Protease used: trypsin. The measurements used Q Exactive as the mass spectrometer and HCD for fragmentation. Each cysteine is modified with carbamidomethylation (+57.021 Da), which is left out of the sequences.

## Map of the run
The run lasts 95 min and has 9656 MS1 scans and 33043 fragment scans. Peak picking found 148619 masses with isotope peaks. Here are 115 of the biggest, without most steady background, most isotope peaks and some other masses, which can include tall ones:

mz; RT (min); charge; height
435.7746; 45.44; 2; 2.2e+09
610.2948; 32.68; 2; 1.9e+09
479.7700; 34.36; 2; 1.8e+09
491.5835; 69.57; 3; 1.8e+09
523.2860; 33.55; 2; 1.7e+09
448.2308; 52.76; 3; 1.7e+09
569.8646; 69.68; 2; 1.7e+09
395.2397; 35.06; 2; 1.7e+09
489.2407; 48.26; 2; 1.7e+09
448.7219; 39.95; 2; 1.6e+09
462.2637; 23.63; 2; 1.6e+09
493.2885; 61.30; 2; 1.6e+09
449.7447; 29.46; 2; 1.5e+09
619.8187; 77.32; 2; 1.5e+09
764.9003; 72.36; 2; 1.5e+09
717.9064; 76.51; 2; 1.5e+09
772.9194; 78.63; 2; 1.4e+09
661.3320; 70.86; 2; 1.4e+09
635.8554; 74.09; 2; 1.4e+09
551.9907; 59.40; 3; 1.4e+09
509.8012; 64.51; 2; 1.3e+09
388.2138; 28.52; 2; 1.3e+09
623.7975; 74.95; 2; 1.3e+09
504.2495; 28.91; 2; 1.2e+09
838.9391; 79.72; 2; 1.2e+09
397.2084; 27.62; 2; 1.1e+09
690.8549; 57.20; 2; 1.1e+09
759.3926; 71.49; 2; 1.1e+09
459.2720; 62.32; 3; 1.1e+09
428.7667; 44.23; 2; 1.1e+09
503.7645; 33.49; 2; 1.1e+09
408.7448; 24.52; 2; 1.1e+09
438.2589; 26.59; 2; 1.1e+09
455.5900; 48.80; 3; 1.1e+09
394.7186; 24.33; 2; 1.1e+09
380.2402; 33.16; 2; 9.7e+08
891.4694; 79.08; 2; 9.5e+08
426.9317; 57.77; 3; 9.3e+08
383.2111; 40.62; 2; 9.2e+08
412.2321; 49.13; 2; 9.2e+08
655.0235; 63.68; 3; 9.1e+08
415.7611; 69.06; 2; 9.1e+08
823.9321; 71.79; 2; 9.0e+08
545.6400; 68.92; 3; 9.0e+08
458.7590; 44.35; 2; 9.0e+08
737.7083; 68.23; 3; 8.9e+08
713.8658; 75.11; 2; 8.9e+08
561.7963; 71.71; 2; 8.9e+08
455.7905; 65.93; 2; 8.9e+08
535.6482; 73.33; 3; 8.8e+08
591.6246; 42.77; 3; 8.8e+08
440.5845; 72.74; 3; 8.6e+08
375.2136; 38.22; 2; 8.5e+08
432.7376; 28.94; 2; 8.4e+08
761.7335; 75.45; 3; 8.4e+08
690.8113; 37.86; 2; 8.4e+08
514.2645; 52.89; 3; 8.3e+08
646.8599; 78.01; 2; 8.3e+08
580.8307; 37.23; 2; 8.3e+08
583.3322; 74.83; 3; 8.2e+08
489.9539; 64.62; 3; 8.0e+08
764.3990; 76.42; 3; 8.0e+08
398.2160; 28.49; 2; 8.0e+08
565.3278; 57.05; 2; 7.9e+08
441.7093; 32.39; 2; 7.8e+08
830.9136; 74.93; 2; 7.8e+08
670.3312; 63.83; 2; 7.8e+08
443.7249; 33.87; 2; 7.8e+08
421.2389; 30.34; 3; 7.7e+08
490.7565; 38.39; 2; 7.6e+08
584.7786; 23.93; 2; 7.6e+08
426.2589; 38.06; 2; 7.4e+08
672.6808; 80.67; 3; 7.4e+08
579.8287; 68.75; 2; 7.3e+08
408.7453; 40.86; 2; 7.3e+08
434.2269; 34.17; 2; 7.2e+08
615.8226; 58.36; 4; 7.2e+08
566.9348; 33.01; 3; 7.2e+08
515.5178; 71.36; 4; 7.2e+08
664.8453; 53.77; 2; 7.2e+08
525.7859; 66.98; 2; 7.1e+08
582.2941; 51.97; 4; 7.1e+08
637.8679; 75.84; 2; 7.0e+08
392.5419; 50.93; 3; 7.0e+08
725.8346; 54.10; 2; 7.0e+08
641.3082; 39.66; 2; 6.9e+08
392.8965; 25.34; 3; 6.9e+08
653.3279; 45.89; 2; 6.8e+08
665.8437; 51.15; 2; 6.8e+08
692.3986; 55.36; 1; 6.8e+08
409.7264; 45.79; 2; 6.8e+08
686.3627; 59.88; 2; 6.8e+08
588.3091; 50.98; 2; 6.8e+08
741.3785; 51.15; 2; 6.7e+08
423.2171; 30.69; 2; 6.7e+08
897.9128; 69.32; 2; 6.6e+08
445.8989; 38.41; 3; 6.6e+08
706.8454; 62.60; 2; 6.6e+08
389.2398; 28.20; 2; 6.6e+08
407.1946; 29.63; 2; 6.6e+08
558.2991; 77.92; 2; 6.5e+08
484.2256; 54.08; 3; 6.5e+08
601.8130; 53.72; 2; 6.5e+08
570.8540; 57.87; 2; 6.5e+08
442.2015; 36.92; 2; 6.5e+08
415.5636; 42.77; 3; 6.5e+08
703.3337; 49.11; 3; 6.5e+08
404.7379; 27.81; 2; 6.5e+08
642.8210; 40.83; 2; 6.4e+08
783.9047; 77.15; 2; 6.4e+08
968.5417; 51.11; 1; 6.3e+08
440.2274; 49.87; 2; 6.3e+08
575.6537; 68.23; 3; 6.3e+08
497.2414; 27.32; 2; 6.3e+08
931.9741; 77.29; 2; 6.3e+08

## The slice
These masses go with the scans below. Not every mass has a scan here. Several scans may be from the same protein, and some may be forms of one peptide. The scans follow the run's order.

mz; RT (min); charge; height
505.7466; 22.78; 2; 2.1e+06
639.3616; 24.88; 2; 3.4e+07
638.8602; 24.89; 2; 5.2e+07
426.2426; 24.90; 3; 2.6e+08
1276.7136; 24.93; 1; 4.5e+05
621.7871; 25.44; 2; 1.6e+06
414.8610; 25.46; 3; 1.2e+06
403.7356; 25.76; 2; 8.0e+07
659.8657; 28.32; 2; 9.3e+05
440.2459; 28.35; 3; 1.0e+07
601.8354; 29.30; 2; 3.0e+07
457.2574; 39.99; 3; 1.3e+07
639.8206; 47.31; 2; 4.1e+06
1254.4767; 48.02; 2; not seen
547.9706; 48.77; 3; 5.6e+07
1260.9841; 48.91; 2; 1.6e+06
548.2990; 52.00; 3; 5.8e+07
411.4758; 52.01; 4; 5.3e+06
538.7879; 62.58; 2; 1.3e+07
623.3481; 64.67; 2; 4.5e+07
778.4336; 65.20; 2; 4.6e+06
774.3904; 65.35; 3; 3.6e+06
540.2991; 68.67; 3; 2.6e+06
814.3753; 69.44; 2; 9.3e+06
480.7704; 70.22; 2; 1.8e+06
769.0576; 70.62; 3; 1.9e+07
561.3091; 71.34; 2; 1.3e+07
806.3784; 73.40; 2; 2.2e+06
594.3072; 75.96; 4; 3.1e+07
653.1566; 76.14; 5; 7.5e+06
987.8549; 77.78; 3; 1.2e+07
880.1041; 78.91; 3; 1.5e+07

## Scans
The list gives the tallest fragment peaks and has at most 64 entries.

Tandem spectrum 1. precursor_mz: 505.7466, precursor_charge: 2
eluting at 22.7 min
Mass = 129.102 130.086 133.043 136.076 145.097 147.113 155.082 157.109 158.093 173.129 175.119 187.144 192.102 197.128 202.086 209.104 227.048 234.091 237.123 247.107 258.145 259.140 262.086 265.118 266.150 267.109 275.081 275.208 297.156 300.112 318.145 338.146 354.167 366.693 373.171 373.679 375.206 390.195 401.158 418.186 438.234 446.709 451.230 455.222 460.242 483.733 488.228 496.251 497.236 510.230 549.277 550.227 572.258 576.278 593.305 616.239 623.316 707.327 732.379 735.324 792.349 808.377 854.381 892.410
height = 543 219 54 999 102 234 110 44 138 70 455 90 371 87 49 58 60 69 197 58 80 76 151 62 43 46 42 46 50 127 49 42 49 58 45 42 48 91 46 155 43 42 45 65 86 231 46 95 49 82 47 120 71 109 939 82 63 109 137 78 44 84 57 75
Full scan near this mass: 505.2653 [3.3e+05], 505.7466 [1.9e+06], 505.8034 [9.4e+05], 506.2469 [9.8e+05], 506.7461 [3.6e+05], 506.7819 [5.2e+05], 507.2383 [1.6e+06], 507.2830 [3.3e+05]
Best hit: TCRPGYTR
P(correct): 99%
Other possibilities: none
What each peak is: 175.119: y1, 496.251: y4, 593.305: y5, 297.156: y5++, 375.206: y6++, 455.222: y7++, 262.086: b2, 418.186: b3, 572.258: b5, 735.324: b6, 157.109: y1-H2O, 158.093: y1-NH3, 259.140: y2-NH3, 576.278: y5-NH3, 732.379: y6-NH3, 366.693: y6-NH3++, 892.410: y7-NH3, 446.709: y7-NH3++, 401.158: b3-NH3, 234.091: a2, 390.195: a3, 707.327: a6, 497.236: parent-NH3++, 155.082: int(PG), 237.123: int(YT-CO), 247.107: int(YT-H2O), 265.118: int(YT), 318.145: int(PGY), 133.043: Imm-C(cam), 136.076: Imm-Y

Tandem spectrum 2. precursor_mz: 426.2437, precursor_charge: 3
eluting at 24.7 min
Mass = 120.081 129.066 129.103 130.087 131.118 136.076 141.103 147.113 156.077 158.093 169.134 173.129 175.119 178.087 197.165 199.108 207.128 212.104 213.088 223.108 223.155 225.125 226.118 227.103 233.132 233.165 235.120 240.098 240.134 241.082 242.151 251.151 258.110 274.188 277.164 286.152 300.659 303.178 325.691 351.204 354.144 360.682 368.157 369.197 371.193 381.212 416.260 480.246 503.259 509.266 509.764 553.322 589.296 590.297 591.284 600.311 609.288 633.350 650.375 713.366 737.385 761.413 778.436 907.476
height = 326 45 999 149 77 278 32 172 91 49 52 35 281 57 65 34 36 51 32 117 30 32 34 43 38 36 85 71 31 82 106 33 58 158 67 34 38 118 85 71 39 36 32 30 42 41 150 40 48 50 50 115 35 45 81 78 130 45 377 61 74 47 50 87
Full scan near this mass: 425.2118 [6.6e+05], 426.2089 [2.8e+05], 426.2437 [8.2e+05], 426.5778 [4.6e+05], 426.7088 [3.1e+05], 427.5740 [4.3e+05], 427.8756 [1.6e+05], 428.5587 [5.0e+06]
Best hit: KLQEQPHIQR
P(correct): 99%
Other possibilities: none
What each peak is: 175.119: y1, 303.178: y2, 416.260: y3, 553.322: y4, 277.164: y4++, 650.375: y5, 325.691: y5++, 778.436: y6, 907.476: y7, 158.093: y1-NH3, 286.152: y2-NH3, 633.350: y5-NH3, 761.413: y6-NH3, 509.266: y8-H2O++, 371.193: int(LQE), 509.764: y8-H2O++ isotope

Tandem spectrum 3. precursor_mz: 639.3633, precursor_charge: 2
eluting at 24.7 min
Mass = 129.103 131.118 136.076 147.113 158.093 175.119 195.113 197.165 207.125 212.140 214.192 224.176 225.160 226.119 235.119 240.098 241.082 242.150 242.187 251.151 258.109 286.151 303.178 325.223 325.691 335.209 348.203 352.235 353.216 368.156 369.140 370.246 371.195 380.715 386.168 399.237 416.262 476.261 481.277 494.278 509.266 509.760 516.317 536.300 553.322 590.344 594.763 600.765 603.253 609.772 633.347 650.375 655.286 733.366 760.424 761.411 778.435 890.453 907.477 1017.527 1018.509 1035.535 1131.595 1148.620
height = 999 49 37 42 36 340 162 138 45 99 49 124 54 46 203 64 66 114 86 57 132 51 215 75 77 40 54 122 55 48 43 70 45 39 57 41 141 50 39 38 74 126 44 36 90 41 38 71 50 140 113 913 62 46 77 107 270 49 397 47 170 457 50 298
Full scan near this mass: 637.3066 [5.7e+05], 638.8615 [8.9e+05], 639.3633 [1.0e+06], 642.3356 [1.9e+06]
Best hit: KLQEQPHIQR picked at isotope +1
P(correct): 99%
Other possibilities: none
What each peak is: 175.119: y1, 303.178: y2, 416.262: y3, 553.322: y4, 650.375: y5, 325.691: y5++, 778.435: y6, 907.477: y7, 1035.535: y8, 1148.620: y9, 242.187: b2, 370.246: b3, 158.093: y1-NH3, 286.151: y2-NH3, 399.237: y3-NH3, 536.300: y4-NH3, 633.347: y5-NH3, 761.411: y6-NH3, 890.453: y7-NH3, 1017.527: y8-H2O, 1018.509: y8-NH3, 509.266: y8-H2O++, 509.760: y8-NH3++, 1131.595: y9-NH3, 224.176: b2-H2O, 225.160: b2-NH3, 352.235: b3-H2O, 353.216: b3-NH3, 481.277: b4-H2O, 214.192: a2, 207.125: int(PH-CO), 226.119: int(QP), 235.119: int(PH), 240.098: int(QE-H2O), 242.150: int(LQ), 251.151: int(HI), 258.109: int(QE), 348.203: int(PHI), 368.156: int(QEQ-H2O), 371.195: int(LQE), 386.168: int(QEQ), 476.261: int(QPHI)

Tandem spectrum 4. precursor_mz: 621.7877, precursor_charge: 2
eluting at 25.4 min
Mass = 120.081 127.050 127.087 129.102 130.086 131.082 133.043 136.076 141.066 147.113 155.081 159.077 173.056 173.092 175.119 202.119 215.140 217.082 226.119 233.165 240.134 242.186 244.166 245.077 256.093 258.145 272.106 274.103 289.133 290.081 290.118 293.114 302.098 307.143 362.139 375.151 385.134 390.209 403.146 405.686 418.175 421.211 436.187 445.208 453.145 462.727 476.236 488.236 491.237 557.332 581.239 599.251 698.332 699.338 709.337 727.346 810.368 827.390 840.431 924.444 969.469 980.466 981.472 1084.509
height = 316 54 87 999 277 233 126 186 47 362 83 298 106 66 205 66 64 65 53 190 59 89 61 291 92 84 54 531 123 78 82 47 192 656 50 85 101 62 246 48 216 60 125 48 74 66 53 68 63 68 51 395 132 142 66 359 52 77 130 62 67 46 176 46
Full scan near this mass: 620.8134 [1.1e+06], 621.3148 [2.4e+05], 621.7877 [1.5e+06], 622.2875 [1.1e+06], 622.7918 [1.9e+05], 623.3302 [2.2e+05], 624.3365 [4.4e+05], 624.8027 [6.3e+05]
Best hit: TGDEIKYECK
P(correct): 99%
Other possibilities: none
What each peak is: 147.113: y1, 307.143: y2, 436.187: y3, 599.251: y4, 727.346: y5, 840.431: y6, 969.469: y7, 1084.509: y8, 159.077: b2, 274.103: b3, 403.146: b4, 129.102: y1-H2O, 130.086: y1-NH3, 289.133: y2-H2O, 290.118: y2-NH3, 418.175: y3-H2O, 581.239: y4-H2O, 709.337: y5-H2O, 476.236: y7-H2O++, 141.066: b2-H2O, 256.093: b3-H2O, 385.134: b4-H2O, 131.082: a2, 375.151: a4, 173.056: int(GD), 217.082: int(DE-CO), 242.186: int(IK), 245.077: int(DE), 290.081: int(EC), 293.114: int(YE), 302.098: int(GDE), 421.211: int(KYE), 453.145: int(YEC), 133.043: Imm-C(cam), 136.076: Imm-Y

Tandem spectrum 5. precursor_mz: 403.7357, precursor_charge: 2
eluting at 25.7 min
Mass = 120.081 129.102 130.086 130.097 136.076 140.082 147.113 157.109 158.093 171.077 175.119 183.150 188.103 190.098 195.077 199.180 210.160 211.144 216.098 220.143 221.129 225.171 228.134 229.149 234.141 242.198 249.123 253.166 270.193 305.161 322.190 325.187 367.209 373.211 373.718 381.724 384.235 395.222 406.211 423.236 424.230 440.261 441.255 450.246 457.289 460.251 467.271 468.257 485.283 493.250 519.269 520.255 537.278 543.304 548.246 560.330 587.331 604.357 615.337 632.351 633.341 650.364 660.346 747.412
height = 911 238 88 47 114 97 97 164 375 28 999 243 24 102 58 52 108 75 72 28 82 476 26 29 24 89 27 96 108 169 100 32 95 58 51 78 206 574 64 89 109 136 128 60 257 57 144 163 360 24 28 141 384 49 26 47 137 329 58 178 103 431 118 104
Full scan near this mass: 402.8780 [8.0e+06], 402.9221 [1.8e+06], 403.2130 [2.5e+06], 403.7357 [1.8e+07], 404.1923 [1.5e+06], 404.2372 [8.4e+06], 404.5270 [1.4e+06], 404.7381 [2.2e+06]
Best hit: not identified

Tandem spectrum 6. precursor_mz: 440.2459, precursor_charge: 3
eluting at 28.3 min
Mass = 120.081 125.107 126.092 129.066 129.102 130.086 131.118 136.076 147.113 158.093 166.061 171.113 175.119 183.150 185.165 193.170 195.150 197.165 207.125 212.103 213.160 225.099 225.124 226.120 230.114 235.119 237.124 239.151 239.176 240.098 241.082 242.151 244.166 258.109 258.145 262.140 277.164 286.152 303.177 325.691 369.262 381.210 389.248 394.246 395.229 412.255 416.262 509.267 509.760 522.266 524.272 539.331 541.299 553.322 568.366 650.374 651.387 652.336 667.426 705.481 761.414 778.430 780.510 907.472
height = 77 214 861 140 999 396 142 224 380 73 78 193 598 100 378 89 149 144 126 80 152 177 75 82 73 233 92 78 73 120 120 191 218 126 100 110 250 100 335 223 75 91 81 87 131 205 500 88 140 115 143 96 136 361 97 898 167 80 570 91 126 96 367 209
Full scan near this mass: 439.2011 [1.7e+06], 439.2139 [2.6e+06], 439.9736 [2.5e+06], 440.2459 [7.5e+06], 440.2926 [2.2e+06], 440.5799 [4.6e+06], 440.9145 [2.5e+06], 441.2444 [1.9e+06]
Against scan 2, the neutral mass is about 42.01 Da heavier. Recurring here: that scan's y2, y3, y4, y4++, y5, y5++, y6 and y7.
Best hit: (ac)-KLQEQPHIQR
P(correct): 85%
Other possibilities: none
What each peak is: 175.119: y1, 303.177: y2, 416.262: y3, 553.322: y4, 277.164: y4++, 650.374: y5, 325.691: y5++, 778.430: y6, 907.472: y7, 171.113: b1, 412.255: b3, 541.299: b4, 158.093: y1-NH3, 286.152: y2-NH3, 381.210: y6-NH3++, 509.267: y8-H2O++, 509.760: y8-NH3++, 394.246: b3-H2O, 395.229: b3-NH3, 524.272: b4-NH3, 652.336: b5-NH3

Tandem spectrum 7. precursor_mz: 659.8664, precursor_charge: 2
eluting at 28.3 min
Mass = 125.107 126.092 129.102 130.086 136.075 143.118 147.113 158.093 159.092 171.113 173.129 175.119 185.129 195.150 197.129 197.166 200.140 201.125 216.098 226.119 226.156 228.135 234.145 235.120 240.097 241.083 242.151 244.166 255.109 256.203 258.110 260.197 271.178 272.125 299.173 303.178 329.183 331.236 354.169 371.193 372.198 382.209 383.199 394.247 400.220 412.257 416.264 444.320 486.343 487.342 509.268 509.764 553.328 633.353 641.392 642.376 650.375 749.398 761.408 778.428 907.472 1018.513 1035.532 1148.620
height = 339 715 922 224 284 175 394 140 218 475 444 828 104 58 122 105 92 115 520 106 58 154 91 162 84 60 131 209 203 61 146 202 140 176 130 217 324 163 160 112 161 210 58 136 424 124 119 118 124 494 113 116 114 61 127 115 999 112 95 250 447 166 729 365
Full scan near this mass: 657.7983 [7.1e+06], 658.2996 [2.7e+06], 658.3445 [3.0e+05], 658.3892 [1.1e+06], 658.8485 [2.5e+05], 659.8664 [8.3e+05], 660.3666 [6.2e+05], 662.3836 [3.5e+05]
Same neutral mass as scan 6, at another charge and at about the same time. The peaks in common include that scan's b3, y1, y2, y3, y4, y5, y6 and y7.
Best hit: (ac)-KLQEQPHIQR
P(correct): 90%
Other possibilities: none
What each peak is: 175.119: y1, 303.178: y2, 416.264: y3, 553.328: y4, 650.375: y5, 778.428: y6, 907.472: y7, 1035.532: y8, 1148.620: y9, 171.113: b1, 412.257: b3, 158.093: y1-NH3, 633.353: y5-NH3, 761.408: y6-NH3, 1018.513: y8-NH3, 509.268: y8-H2O++, 509.764: y8-NH3++, 394.247: b3-H2O, 143.118: a1, 256.203: a2, 371.193: int(LQE)

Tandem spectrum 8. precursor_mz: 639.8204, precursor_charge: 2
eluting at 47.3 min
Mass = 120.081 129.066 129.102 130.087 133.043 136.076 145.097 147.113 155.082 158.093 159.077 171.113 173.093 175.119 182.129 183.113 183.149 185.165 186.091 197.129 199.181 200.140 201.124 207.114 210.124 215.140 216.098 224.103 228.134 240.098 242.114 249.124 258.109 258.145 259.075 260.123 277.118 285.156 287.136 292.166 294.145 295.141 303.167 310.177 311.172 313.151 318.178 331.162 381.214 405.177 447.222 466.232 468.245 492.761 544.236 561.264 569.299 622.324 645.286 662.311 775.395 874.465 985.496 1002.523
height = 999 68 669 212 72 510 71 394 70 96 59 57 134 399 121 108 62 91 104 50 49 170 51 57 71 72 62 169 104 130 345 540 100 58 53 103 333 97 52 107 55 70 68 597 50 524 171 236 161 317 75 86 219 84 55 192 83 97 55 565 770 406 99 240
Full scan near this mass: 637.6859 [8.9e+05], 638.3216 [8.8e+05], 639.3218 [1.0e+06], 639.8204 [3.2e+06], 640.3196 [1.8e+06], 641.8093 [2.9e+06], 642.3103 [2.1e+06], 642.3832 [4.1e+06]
Best hit: FEQVITNEE(me)R
P(correct): 80%
Other possibilities: FEQVITNE(me)ER (10%)
Same sequence; the site is what is uncertain.
What each peak is, assuming the first: 175.119: y1, 318.178: y2, 447.222: y3, 561.264: y4, 662.311: y5, 775.395: y6, 874.465: y7, 1002.523: y8, 277.118: b2, 405.177: b3, 158.093: y1-NH3, 544.236: y4-NH3, 645.286: y5-NH3, 985.496: y8-NH3, 492.761: y8-H2O++, 249.124: a2, 197.129: int(IT-H2O), 200.140: int(QV-CO), 215.140: int(IT), 216.098: int(TN), 228.134: int(QV), 240.098: int(EQ-H2O), 258.109: int(EQ), 120.081: Imm-F

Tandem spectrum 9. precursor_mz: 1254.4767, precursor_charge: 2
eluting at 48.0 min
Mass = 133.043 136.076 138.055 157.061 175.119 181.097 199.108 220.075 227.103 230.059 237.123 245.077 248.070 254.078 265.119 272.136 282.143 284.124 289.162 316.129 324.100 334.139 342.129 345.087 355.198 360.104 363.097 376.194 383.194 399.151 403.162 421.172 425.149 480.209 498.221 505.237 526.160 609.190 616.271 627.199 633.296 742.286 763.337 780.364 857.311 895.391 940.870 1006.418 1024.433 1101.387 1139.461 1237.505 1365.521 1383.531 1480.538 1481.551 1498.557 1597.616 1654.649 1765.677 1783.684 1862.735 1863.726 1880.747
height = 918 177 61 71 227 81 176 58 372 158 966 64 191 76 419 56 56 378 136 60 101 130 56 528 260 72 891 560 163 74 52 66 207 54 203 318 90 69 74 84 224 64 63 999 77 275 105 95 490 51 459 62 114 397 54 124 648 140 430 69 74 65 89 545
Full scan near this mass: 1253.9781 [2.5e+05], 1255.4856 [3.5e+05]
Best hit: TYCSDPEGVDEDDEDFQESNR picked at isotope +1
P(correct): 99%
Other possibilities: none
What each peak is: 175.119: y1, 289.162: y2, 376.194: y3, 505.237: y4, 633.296: y5, 780.364: y6, 895.391: y7, 1024.433: y8, 1139.461: y9, 1383.531: y11, 1498.557: y12, 1597.616: y13, 1654.649: y14, 1783.684: y15, 1880.747: y16, 940.870: y16++, 265.119: b2, 425.149: b3, 272.136: y2-NH3, 616.271: y5-NH3, 763.337: y6-NH3, 1006.418: y8-H2O, 1365.521: y11-H2O, 1480.538: y12-H2O, 1765.677: y15-H2O, 1862.735: y16-H2O, 1863.726: y16-NH3, 237.123: a2, 199.108: int(PE-CO), 220.075: int(CS-CO), 227.103: int(PE), 230.059: int(CS-H2O), 245.077: int(DE), 248.070: int(CS), 284.124: int(PEG), 324.100: int(YC), 342.129: int(DPE), 345.087: int(CSD-H2O), 360.104: int(DED), 363.097: int(CSD), 383.194: int(PEGV), 399.151: int(DPEG), 498.221: int(PEGVD), 526.160: int(YCSD), 133.043: Imm-C(cam), 136.076: Imm-Y, 1481.551: y12-H2O isotope

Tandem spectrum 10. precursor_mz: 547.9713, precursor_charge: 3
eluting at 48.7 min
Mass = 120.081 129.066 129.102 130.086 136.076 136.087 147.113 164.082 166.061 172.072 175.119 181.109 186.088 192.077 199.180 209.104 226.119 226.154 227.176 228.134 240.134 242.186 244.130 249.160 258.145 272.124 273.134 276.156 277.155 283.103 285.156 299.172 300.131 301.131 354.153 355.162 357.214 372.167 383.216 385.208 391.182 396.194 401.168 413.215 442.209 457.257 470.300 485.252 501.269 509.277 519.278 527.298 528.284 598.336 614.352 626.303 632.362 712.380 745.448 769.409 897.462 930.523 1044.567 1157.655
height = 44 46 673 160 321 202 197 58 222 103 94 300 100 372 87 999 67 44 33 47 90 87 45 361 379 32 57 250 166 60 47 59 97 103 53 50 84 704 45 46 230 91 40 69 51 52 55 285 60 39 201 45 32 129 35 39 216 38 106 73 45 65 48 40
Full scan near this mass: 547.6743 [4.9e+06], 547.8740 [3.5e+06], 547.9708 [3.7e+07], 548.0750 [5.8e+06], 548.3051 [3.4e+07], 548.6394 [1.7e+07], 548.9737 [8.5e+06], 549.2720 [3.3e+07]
Best hit: AHYILNGQILKDEK
P(correct): 99%
Other possibilities: none
What each peak is: 147.113: y1, 276.156: y2, 391.182: y3, 519.278: y4, 632.362: y5, 745.448: y6, 930.523: y8, 1044.567: y9, 1157.655: y10, 209.104: b2, 372.167: b3, 485.252: b4, 598.336: b5, 712.380: b6, 385.208: b7++, 897.462: b8, 129.102: y1-H2O, 130.086: y1-NH3, 258.145: y2-H2O, 501.269: y4-H2O, 614.352: y5-H2O, 457.257: y8-NH3++, 354.153: b3-H2O, 181.109: a2, 172.072: int(NG), 186.088: int(GQ), 199.180: int(IL-CO), 227.176: int(IL), 228.134: int(LN), 242.186: int(LK), 244.130: int(KD), 249.160: int(YI-CO), 273.134: int(HY-CO), 277.155: int(YI), 285.156: int(LNG), 299.172: int(GQI), 300.131: int(NGQ), 301.131: int(HY), 357.214: int(LKD), 413.215: int(LNGQ), 470.300: int(ILKD), 527.298: int(HYIL), 136.076: Imm-Y

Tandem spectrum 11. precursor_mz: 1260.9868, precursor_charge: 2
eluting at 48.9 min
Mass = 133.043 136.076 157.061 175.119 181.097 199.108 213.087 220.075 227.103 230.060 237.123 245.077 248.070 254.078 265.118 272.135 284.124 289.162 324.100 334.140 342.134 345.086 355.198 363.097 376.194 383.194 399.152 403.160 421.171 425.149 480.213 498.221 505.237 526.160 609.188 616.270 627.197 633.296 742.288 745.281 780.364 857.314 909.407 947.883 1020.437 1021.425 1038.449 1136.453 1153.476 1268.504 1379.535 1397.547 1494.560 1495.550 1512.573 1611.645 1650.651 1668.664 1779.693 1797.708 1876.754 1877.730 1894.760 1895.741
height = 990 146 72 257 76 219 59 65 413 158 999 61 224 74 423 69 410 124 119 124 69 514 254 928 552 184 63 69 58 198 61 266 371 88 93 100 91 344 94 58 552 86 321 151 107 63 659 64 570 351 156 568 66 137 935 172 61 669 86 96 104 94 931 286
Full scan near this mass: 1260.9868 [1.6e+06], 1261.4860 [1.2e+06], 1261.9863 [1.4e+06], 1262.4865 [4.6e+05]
Best hit: unassigned

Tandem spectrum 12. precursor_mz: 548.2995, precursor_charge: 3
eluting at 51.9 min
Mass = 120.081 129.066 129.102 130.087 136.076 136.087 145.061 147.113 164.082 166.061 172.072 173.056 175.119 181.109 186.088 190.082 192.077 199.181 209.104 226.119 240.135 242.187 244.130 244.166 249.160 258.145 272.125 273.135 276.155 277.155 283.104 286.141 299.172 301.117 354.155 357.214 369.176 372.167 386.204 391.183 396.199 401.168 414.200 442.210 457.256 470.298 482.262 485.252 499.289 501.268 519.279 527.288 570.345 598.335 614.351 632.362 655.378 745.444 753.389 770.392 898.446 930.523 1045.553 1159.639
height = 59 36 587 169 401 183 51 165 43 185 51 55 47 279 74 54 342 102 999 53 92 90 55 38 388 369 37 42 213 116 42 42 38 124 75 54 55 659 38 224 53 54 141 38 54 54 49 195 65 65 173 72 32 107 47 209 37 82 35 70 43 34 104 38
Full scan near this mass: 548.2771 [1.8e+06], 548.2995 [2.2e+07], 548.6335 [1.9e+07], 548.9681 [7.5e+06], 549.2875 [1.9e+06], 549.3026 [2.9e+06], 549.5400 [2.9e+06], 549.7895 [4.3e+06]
Compared with scan 10, this peptide measures about 0.98 Da heavier. Shared peaks include scan 10's b5, y1, y2, y3, y4, y5, y6 and y8. Moved by the same mass: scan 10's b8 to 898.446, y9 to 1045.553.
Best hit: AHYILN(deam)GQILKDEK
P(correct): 99%
Other possibilities: none
What each peak is: 147.113: y1, 276.155: y2, 391.183: y3, 519.279: y4, 632.362: y5, 745.444: y6, 930.523: y8, 1045.553: y9, 209.104: b2, 372.167: b3, 485.252: b4, 598.335: b5, 898.446: b8, 129.102: y1-H2O, 130.087: y1-NH3, 258.145: y2-H2O, 501.268: y4-H2O, 614.351: y5-H2O, 457.256: y8-NH3++, 354.155: b3-H2O, 181.109: a2, 570.345: a5, 145.061: int(N(deam)G-CO), 173.056: int(N(deam)G), 186.088: int(GQ), 242.187: int(LK), 244.130: int(KD), 249.160: int(YI-CO), 277.155: int(YI), 286.141: int(LN(deam)G), 299.172: int(GQI), 301.117: int(N(deam)GQ), 357.214: int(LKD), 414.200: int(LN(deam)GQ), 470.298: int(ILKD), 136.076: Imm-Y

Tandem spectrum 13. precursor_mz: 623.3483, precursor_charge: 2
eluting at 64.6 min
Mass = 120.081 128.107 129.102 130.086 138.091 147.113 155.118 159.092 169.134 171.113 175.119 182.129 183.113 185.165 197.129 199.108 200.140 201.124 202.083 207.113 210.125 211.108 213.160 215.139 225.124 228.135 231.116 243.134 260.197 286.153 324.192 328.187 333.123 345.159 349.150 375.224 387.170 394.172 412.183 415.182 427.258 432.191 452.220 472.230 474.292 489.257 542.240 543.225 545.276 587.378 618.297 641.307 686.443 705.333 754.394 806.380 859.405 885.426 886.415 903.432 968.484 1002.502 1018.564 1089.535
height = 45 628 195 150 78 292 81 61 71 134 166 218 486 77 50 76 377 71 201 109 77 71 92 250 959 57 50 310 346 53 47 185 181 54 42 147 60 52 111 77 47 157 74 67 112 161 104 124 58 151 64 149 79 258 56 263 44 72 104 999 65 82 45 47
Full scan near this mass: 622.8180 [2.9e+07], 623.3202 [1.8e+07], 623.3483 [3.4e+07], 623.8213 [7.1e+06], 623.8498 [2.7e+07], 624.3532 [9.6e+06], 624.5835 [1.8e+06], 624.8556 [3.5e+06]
Best hit: QVSNMVIVDIK
P(correct): 99%
Other possibilities: none
What each peak is: 147.113: y1, 260.197: y2, 375.224: y3, 474.292: y4, 587.378: y5, 686.443: y6, 1018.564: y9, 228.135: b2, 129.102: y1-H2O, 130.086: y1-NH3, 210.125: b2-H2O, 211.108: b2-NH3, 412.183: b4-NH3, 542.240: b5-H2O, 543.225: b5-NH3, 641.307: b6-H2O, 754.394: b7-H2O, 968.484: b9-H2O, 200.140: a2, 328.187: int(IVD), 333.123: int(SNM), 345.159: int(NMV), 427.258: int(VIVD), 432.191: int(VSNM)

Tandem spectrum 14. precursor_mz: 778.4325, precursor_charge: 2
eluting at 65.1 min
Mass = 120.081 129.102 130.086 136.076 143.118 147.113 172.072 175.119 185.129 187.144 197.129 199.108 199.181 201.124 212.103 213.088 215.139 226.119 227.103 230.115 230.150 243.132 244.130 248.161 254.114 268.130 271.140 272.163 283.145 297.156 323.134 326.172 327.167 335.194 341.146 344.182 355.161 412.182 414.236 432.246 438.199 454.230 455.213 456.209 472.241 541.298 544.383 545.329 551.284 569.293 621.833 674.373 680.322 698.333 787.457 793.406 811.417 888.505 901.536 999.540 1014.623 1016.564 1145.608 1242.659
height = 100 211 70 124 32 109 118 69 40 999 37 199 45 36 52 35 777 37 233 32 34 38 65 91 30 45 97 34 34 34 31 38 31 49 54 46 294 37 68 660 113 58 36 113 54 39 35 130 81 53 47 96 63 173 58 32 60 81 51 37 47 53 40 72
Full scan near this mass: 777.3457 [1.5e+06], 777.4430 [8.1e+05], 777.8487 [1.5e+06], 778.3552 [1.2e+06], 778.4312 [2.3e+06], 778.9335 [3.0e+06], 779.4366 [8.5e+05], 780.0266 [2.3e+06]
Best hit: TIVPEQTIEIPSTK
P(correct): 99%
Other possibilities: none
What each peak is: 147.113: y1, 248.161: y2, 335.194: y3, 432.246: y4, 545.329: y5, 674.373: y6, 787.457: y7, 888.505: y8, 1016.564: y9, 1145.608: y10, 1242.659: y11, 621.833: y11++, 215.139: b2, 129.102: y1-H2O, 130.086: y1-NH3, 230.150: y2-H2O, 414.236: y4-H2O, 999.540: y9-NH3, 197.129: b2-H2O, 187.144: a2, 199.108: int(PE-CO), 212.103: int(QT-H2O), 227.103: int(PE), 230.115: int(QT), 243.132: int(IE), 326.172: int(VPE), 344.182: int(TIE), 355.161: int(PEQ), 454.230: int(VPEQ), 456.209: int(PEQT), 472.241: int(EQTI), 569.293: int(PEQTI), 698.333: int(PEQTIE)

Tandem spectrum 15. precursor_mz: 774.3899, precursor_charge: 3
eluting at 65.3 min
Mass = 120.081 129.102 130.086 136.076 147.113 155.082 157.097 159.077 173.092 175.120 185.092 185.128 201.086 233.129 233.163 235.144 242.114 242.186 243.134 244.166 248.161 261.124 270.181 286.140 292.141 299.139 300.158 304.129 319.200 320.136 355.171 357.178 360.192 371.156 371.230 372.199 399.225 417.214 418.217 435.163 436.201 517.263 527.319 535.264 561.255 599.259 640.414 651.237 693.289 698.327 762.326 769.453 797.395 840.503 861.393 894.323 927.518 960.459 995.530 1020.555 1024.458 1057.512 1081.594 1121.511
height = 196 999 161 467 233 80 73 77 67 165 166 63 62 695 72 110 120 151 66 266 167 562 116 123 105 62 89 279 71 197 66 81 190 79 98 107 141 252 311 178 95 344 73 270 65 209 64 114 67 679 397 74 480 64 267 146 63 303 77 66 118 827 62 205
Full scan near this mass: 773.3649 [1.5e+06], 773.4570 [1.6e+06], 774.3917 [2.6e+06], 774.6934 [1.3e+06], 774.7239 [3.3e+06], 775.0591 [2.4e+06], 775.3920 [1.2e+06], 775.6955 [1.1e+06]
Best hit: IKLEGVEASATTPYVYYNM(ox)R
P(correct): 99%
Other possibilities: none
What each peak is: 175.120: y1, 436.201: y3, 599.259: y4, 762.326: y5, 861.393: y6, 1024.458: y7, 1121.511: y8, 561.255: y8++, 242.186: b2, 769.453: b7, 927.518: b9, 372.199: y3-CH4SO, 535.264: y4-CH4SO, 698.327: y5-CH4SO, 797.395: y6-CH4SO, 960.459: y7-CH4SO, 1057.512: y8-CH4SO, 1081.594: b11-H2O, 136.076: Imm-Y

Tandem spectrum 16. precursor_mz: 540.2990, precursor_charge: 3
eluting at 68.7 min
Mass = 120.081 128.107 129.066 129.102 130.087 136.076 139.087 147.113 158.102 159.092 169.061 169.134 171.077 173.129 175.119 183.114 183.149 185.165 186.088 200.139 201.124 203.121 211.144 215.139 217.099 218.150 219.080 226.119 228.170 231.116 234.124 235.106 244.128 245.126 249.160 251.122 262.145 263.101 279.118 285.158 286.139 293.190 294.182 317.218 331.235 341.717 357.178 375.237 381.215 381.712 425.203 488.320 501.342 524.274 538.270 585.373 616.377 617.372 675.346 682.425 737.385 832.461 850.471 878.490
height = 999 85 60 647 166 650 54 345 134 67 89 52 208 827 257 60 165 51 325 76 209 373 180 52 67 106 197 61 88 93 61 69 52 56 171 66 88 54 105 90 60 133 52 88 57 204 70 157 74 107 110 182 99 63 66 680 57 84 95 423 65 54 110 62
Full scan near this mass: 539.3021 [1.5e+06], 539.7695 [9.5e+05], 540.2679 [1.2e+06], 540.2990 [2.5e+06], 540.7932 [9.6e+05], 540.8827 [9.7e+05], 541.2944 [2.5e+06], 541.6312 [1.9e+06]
Best hit: GQVKN(deam)FFNPPIISR picked at isotope +1
P(correct): 85%
Other possibilities: none
What each peak is: 175.119: y1, 375.237: y3, 488.320: y4, 585.373: y5, 293.190: y5++, 682.425: y6, 341.717: y6++, 186.088: b2, 285.158: b3, 675.346: b6, 245.126: y2-NH3, 169.061: b2-NH3, 538.270: int(KN(deam)FF), 120.081: Imm-F

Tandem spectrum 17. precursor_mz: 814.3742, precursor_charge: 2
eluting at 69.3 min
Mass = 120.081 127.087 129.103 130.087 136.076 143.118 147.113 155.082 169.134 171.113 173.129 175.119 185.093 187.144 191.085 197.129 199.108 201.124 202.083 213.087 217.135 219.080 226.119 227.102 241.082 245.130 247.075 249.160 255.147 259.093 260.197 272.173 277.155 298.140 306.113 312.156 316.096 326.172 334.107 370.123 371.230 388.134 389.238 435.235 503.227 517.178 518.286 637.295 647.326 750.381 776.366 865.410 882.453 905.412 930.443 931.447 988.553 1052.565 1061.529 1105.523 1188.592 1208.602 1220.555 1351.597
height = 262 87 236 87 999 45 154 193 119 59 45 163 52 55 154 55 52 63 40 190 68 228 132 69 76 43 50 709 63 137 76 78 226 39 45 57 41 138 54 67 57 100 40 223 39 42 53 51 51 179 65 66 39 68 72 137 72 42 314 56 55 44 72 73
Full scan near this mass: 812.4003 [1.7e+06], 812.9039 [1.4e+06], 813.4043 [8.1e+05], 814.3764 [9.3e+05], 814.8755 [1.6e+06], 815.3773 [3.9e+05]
Best hit: M(ox)ASNFPVDLSDYPR
P(correct): 99%
Other possibilities: none
What each peak is: 175.119: y1, 272.173: y2, 435.235: y3, 637.295: y5, 750.381: y6, 865.410: y7, 1061.529: y9, 1208.602: y10, 219.080: b2, 306.113: b3, 255.147: y2-NH3, 155.082: b2-CH4SO, 503.227: b5-CH4SO, 191.085: a2, 312.156: int(PVD), 120.081: Imm-F, 136.076: Imm-Y
Probably co-isolated: YLMDSLEEEEEIK/2 at m/z 814.37, with 147.113: y1, 260.197: y2, 277.155: b2, 389.238: y3, 518.286: y4, 647.326: y5, 776.366: y6, 905.412: y7, 1105.523: y9, 1220.555: y10, 1351.597: y11

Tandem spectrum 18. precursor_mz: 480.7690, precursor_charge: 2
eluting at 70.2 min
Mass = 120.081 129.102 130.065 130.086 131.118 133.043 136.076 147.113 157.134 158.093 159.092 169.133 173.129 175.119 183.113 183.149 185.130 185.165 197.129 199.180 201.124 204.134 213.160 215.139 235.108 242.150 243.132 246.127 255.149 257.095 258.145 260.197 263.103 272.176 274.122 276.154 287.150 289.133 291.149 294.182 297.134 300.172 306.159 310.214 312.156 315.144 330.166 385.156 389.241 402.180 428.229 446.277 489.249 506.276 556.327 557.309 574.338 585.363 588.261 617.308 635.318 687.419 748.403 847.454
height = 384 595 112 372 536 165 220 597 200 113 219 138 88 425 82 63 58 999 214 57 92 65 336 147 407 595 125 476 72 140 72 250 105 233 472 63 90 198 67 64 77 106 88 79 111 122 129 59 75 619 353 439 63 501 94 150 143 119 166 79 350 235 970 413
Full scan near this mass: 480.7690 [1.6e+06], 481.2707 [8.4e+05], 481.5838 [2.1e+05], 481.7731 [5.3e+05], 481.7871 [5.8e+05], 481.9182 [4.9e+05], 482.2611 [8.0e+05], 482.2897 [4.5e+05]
Best hit: ICLQWLK
P(correct): 99%
Other possibilities: none
What each peak is: 147.113: y1, 260.197: y2, 446.277: y3, 574.338: y4, 687.419: y5, 847.454: y6, 274.122: b2, 129.102: y1-H2O, 130.086: y1-NH3, 556.327: y4-H2O, 557.309: y4-NH3, 246.127: a2, 402.180: int(CLQ), 428.229: int(LQW), 588.261: int(CLQW), 133.043: Imm-C(cam), 159.092: Imm-W

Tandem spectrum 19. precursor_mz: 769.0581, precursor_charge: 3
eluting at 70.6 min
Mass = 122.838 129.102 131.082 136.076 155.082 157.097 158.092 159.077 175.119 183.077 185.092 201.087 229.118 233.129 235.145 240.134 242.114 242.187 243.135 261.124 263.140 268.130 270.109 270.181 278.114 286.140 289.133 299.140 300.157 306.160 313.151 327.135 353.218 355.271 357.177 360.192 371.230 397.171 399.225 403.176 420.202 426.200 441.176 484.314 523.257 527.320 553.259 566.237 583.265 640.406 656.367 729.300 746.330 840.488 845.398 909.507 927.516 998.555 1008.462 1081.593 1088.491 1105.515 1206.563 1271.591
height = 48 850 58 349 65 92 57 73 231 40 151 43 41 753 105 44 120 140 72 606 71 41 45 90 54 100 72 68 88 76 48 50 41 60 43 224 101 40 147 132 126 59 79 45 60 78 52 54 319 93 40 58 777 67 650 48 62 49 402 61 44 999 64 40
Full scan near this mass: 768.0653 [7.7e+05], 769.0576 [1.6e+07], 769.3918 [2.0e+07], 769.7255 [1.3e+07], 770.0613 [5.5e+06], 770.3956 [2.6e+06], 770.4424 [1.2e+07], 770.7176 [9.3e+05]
Against scan 15, this peptide measures about 16.00 Da lighter. Recurring here: scan 15's b2, b9 and y1. Moved by the same mass: that scan's y3 to 420.202, y4 to 583.265, y5 to 746.330, y6 to 845.398, y7 to 1008.462.
Best hit: IKLEGVEASATTPYVYYNMR
P(correct): 98%
Other possibilities: none
What each peak is: 175.119: y1, 306.160: y2, 420.202: y3, 583.265: y4, 746.330: y5, 845.398: y6, 1008.462: y7, 1105.515: y8, 553.259: y8++, 1206.563: y9, 242.187: b2, 355.271: b3, 484.314: b4, 640.406: b6, 840.488: b8, 927.516: b9, 998.555: b10, 158.092: y1-NH3, 289.133: y2-NH3, 403.176: y3-NH3, 566.237: y4-NH3, 729.300: y5-NH3, 1088.491: y8-NH3, 909.507: b9-H2O, 1081.593: b11-H2O, 129.102: int(GV-CO), 131.082: int(AS-CO), 157.097: int(GV), 159.077: int(AS), 183.077: int(EA-H2O), 201.087: int(EA), 229.118: int(VE), 233.129: int(PY-CO), 235.145: int(YV-CO), 243.135: int(LE), 261.124: int(PY), 263.140: int(YV), 268.130: int(EGV-H2O), 278.114: int(YN), 286.140: int(EGV), 299.140: int(YY-CO), 300.157: int(LEG), 327.135: int(YY), 353.218: int(KLE-H2O), 357.177: int(GVEA), 360.192: int(PYV), 371.230: int(KLE), 399.225: int(LEGV), 426.200: int(YVY), 441.176: int(YYN), 523.257: int(PYVY), 136.076: Imm-Y

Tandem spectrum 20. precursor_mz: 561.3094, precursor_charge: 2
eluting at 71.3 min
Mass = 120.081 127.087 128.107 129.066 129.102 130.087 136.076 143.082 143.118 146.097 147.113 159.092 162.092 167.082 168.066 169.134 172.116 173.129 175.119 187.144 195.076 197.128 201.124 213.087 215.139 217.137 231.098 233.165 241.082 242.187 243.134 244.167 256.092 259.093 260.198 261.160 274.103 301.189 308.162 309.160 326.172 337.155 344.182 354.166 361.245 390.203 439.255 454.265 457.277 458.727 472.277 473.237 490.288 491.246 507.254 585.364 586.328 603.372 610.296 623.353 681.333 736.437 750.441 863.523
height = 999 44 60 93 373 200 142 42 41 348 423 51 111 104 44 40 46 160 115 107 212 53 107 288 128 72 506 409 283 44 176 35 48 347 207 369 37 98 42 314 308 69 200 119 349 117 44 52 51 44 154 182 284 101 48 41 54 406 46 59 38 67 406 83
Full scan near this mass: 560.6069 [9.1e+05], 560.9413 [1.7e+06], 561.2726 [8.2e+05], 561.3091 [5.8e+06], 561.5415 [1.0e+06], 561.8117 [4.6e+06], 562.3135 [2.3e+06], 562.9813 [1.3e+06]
Best hit: EEIFLETLK
P(correct): 99%
Other possibilities: none
What each peak is: 147.113: y1, 260.198: y2, 361.245: y3, 490.288: y4, 603.372: y5, 750.441: y6, 863.523: y7, 259.093: b2, 129.102: y1-H2O, 130.087: y1-NH3, 242.187: y2-H2O, 472.277: y4-H2O, 585.364: y5-H2O, 241.082: b2-H2O, 354.166: b3-H2O, 231.098: a2, 344.182: a3, 187.144: int(TL-CO), 197.128: int(TL-H2O), 215.139: int(TL), 233.165: int(IF-CO), 243.134: int(EI), 261.160: int(IF), 390.203: int(EIF), 120.081: Imm-F

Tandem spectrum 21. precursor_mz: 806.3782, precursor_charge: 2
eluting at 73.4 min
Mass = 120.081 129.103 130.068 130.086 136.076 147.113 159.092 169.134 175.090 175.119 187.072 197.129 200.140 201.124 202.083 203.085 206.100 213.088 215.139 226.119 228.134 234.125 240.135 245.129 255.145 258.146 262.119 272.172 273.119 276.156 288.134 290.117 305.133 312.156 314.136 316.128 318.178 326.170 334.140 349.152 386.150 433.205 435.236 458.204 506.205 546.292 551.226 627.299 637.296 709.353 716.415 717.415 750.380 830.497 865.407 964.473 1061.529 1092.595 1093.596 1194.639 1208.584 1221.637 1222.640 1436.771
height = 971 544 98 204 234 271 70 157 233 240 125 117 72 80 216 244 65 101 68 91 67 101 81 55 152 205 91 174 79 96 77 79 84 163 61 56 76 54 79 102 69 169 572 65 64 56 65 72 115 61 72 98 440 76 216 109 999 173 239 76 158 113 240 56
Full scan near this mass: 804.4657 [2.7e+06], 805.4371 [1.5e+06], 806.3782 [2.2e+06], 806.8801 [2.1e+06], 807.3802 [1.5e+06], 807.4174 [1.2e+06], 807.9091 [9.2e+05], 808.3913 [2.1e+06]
Compared with scan 17, the neutral mass is about 15.99 Da lighter. Shared peaks include that scan's y1, y2, y3, y5, y6, y7 and y9. Moved by the same mass: scan 17's b2 to 203.085, b3 to 290.117.
Best hit: MASNFPVDLSDYPR
P(correct): 99%
Other possibilities: none
What each peak is: 175.119: y1, 272.172: y2, 435.236: y3, 637.296: y5, 750.380: y6, 865.407: y7, 433.205: y7++, 964.473: y8, 1061.529: y9, 203.085: b2, 290.117: b3, 551.226: b5, 255.145: y2-NH3, 386.150: b4-H2O, 175.090: a2, 262.119: a3, 169.134: int(PV-CO), 197.129: int(PV), 201.124: int(LS), 202.083: int(SN), 245.129: int(FP), 273.119: int(ASN), 312.156: int(PVD), 349.152: int(SNF), 627.299: int(PVDLSD), 120.081: Imm-F, 136.076: Imm-Y

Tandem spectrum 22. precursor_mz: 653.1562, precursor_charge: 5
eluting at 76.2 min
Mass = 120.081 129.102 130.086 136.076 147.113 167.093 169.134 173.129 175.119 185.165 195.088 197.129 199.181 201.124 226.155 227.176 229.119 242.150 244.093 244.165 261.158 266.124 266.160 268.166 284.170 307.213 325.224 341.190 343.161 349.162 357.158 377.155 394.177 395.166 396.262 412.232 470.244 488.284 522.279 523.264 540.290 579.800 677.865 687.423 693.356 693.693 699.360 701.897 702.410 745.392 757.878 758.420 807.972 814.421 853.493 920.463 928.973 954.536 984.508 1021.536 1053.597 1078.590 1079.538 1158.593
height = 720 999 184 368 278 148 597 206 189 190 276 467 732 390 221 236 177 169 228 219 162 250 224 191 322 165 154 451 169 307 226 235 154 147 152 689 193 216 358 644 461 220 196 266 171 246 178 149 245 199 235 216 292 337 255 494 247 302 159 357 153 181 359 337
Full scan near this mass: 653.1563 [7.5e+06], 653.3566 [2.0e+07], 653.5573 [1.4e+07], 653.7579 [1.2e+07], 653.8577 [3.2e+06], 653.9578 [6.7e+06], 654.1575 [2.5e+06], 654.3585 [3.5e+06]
Best hit: KPVAFSDYIHPVCLPDKQIVTSLLQAGHK
P(correct): 99%
Other possibilities: none
What each peak is: 147.113: y1, 284.170: y2, 341.190: y3, 412.232: y4, 540.290: y5, 853.493: y8, 954.536: y9, 1053.597: y10, 226.155: b2, 325.224: b3, 396.262: b4, 745.392: b7, 1021.536: b9, 1158.593: b10, 579.800: b10++, 677.865: b12++, 757.878: b13++, 814.421: b14++, 920.463: b16++, 984.508: b17++, 699.360: b18+++, 129.102: y1-H2O, 130.086: y1-NH3, 266.160: y2-H2O, 523.264: y5-NH3, 307.213: b3-H2O, 167.093: int(GH-CO), 169.134: int(PV-CO), 173.129: int(VT-CO), 195.088: int(GH), 197.129: int(PV), 199.181: int(LL-CO), 201.124: int(VT), 227.176: int(LL), 242.150: int(QI), 266.124: int(AGH), 268.166: int(PVA), 357.158: int(PVC), 470.244: int(PVCL), 120.081: Imm-F, 136.076: Imm-Y

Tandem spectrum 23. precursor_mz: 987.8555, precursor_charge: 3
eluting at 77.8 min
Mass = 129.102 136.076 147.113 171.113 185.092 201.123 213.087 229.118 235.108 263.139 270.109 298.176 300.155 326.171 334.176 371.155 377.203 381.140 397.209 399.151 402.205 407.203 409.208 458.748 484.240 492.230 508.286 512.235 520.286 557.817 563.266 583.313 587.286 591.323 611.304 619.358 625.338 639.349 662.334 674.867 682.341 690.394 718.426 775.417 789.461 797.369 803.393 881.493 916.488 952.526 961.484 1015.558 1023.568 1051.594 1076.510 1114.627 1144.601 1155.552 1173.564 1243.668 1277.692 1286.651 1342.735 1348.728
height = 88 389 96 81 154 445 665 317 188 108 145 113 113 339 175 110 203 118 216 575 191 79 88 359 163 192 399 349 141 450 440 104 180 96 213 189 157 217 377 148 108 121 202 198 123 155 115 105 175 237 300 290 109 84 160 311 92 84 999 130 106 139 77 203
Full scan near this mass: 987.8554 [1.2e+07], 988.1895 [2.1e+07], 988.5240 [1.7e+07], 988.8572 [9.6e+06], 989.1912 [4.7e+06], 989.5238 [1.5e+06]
Best hit: VEPDIAPTAHLVVYAVLPDGEIVADTEK
P(correct): 98%
Other possibilities: none
What each peak is: 147.113: y1, 377.203: y3, 492.230: y4, 563.266: y5, 662.334: y6, 775.417: y7, 961.484: y9, 1076.510: y10, 1173.564: y11, 587.286: y11++, 1286.651: y12, 229.118: b2, 326.171: b3, 1144.601: b11, 1243.668: b12, 1342.735: b13, 129.102: y1-H2O, 1155.552: y11-H2O, 201.123: a2, 298.176: a3, 270.109: int(PDG), 300.155: int(DIA), 334.176: int(VYA), 397.209: int(PDIA), 399.151: int(PDGE), 407.203: int(PTAH), 512.235: int(PDGEI), 520.286: int(PTAHL), 611.304: int(PDGEIV), 619.358: int(PTAHLV), 136.076: Imm-Y

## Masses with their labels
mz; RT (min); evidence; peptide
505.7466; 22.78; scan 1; TCRPGYTR
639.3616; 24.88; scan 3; KLQEQPHIQR picked at isotope +1
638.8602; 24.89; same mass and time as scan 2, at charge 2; KLQEQPHIQR
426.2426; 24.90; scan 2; KLQEQPHIQR
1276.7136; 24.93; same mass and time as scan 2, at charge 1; KLQEQPHIQR
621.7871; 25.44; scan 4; TGDEIKYECK
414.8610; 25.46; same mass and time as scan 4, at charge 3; TGDEIKYECK
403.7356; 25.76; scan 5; unknown
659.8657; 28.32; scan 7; (ac)-KLQEQPHIQR
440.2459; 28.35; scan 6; (ac)-KLQEQPHIQR
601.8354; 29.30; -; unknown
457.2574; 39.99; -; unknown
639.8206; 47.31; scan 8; FEQVITNEE(me)R (site uncertain)
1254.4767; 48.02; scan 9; TYCSDPEGVDEDDEDFQESNR picked at isotope +1
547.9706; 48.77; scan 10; AHYILNGQILKDEK
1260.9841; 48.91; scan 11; unknown
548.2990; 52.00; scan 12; AHYILN(deam)GQILKDEK
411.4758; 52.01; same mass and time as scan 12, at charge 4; AHYILN(deam)GQILKDEK
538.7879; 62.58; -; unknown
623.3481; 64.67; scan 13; QVSNMVIVDIK
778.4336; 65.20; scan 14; TIVPEQTIEIPSTK
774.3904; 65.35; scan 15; IKLEGVEASATTPYVYYNM(ox)R
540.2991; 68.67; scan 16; GQVKN(deam)FFNPPIISR picked at isotope +1
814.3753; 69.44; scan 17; M(ox)ASNFPVDLSDYPR
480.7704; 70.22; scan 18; ICLQWLK
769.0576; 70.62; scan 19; IKLEGVEASATTPYVYYNMR
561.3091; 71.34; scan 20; EEIFLETLK
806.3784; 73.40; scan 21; MASNFPVDLSDYPR
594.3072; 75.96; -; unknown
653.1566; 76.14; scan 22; KPVAFSDYIHPVCLPDKQIVTSLLQAGHK
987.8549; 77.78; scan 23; VEPDIAPTAHLVVYAVLPDGEIVADTEK
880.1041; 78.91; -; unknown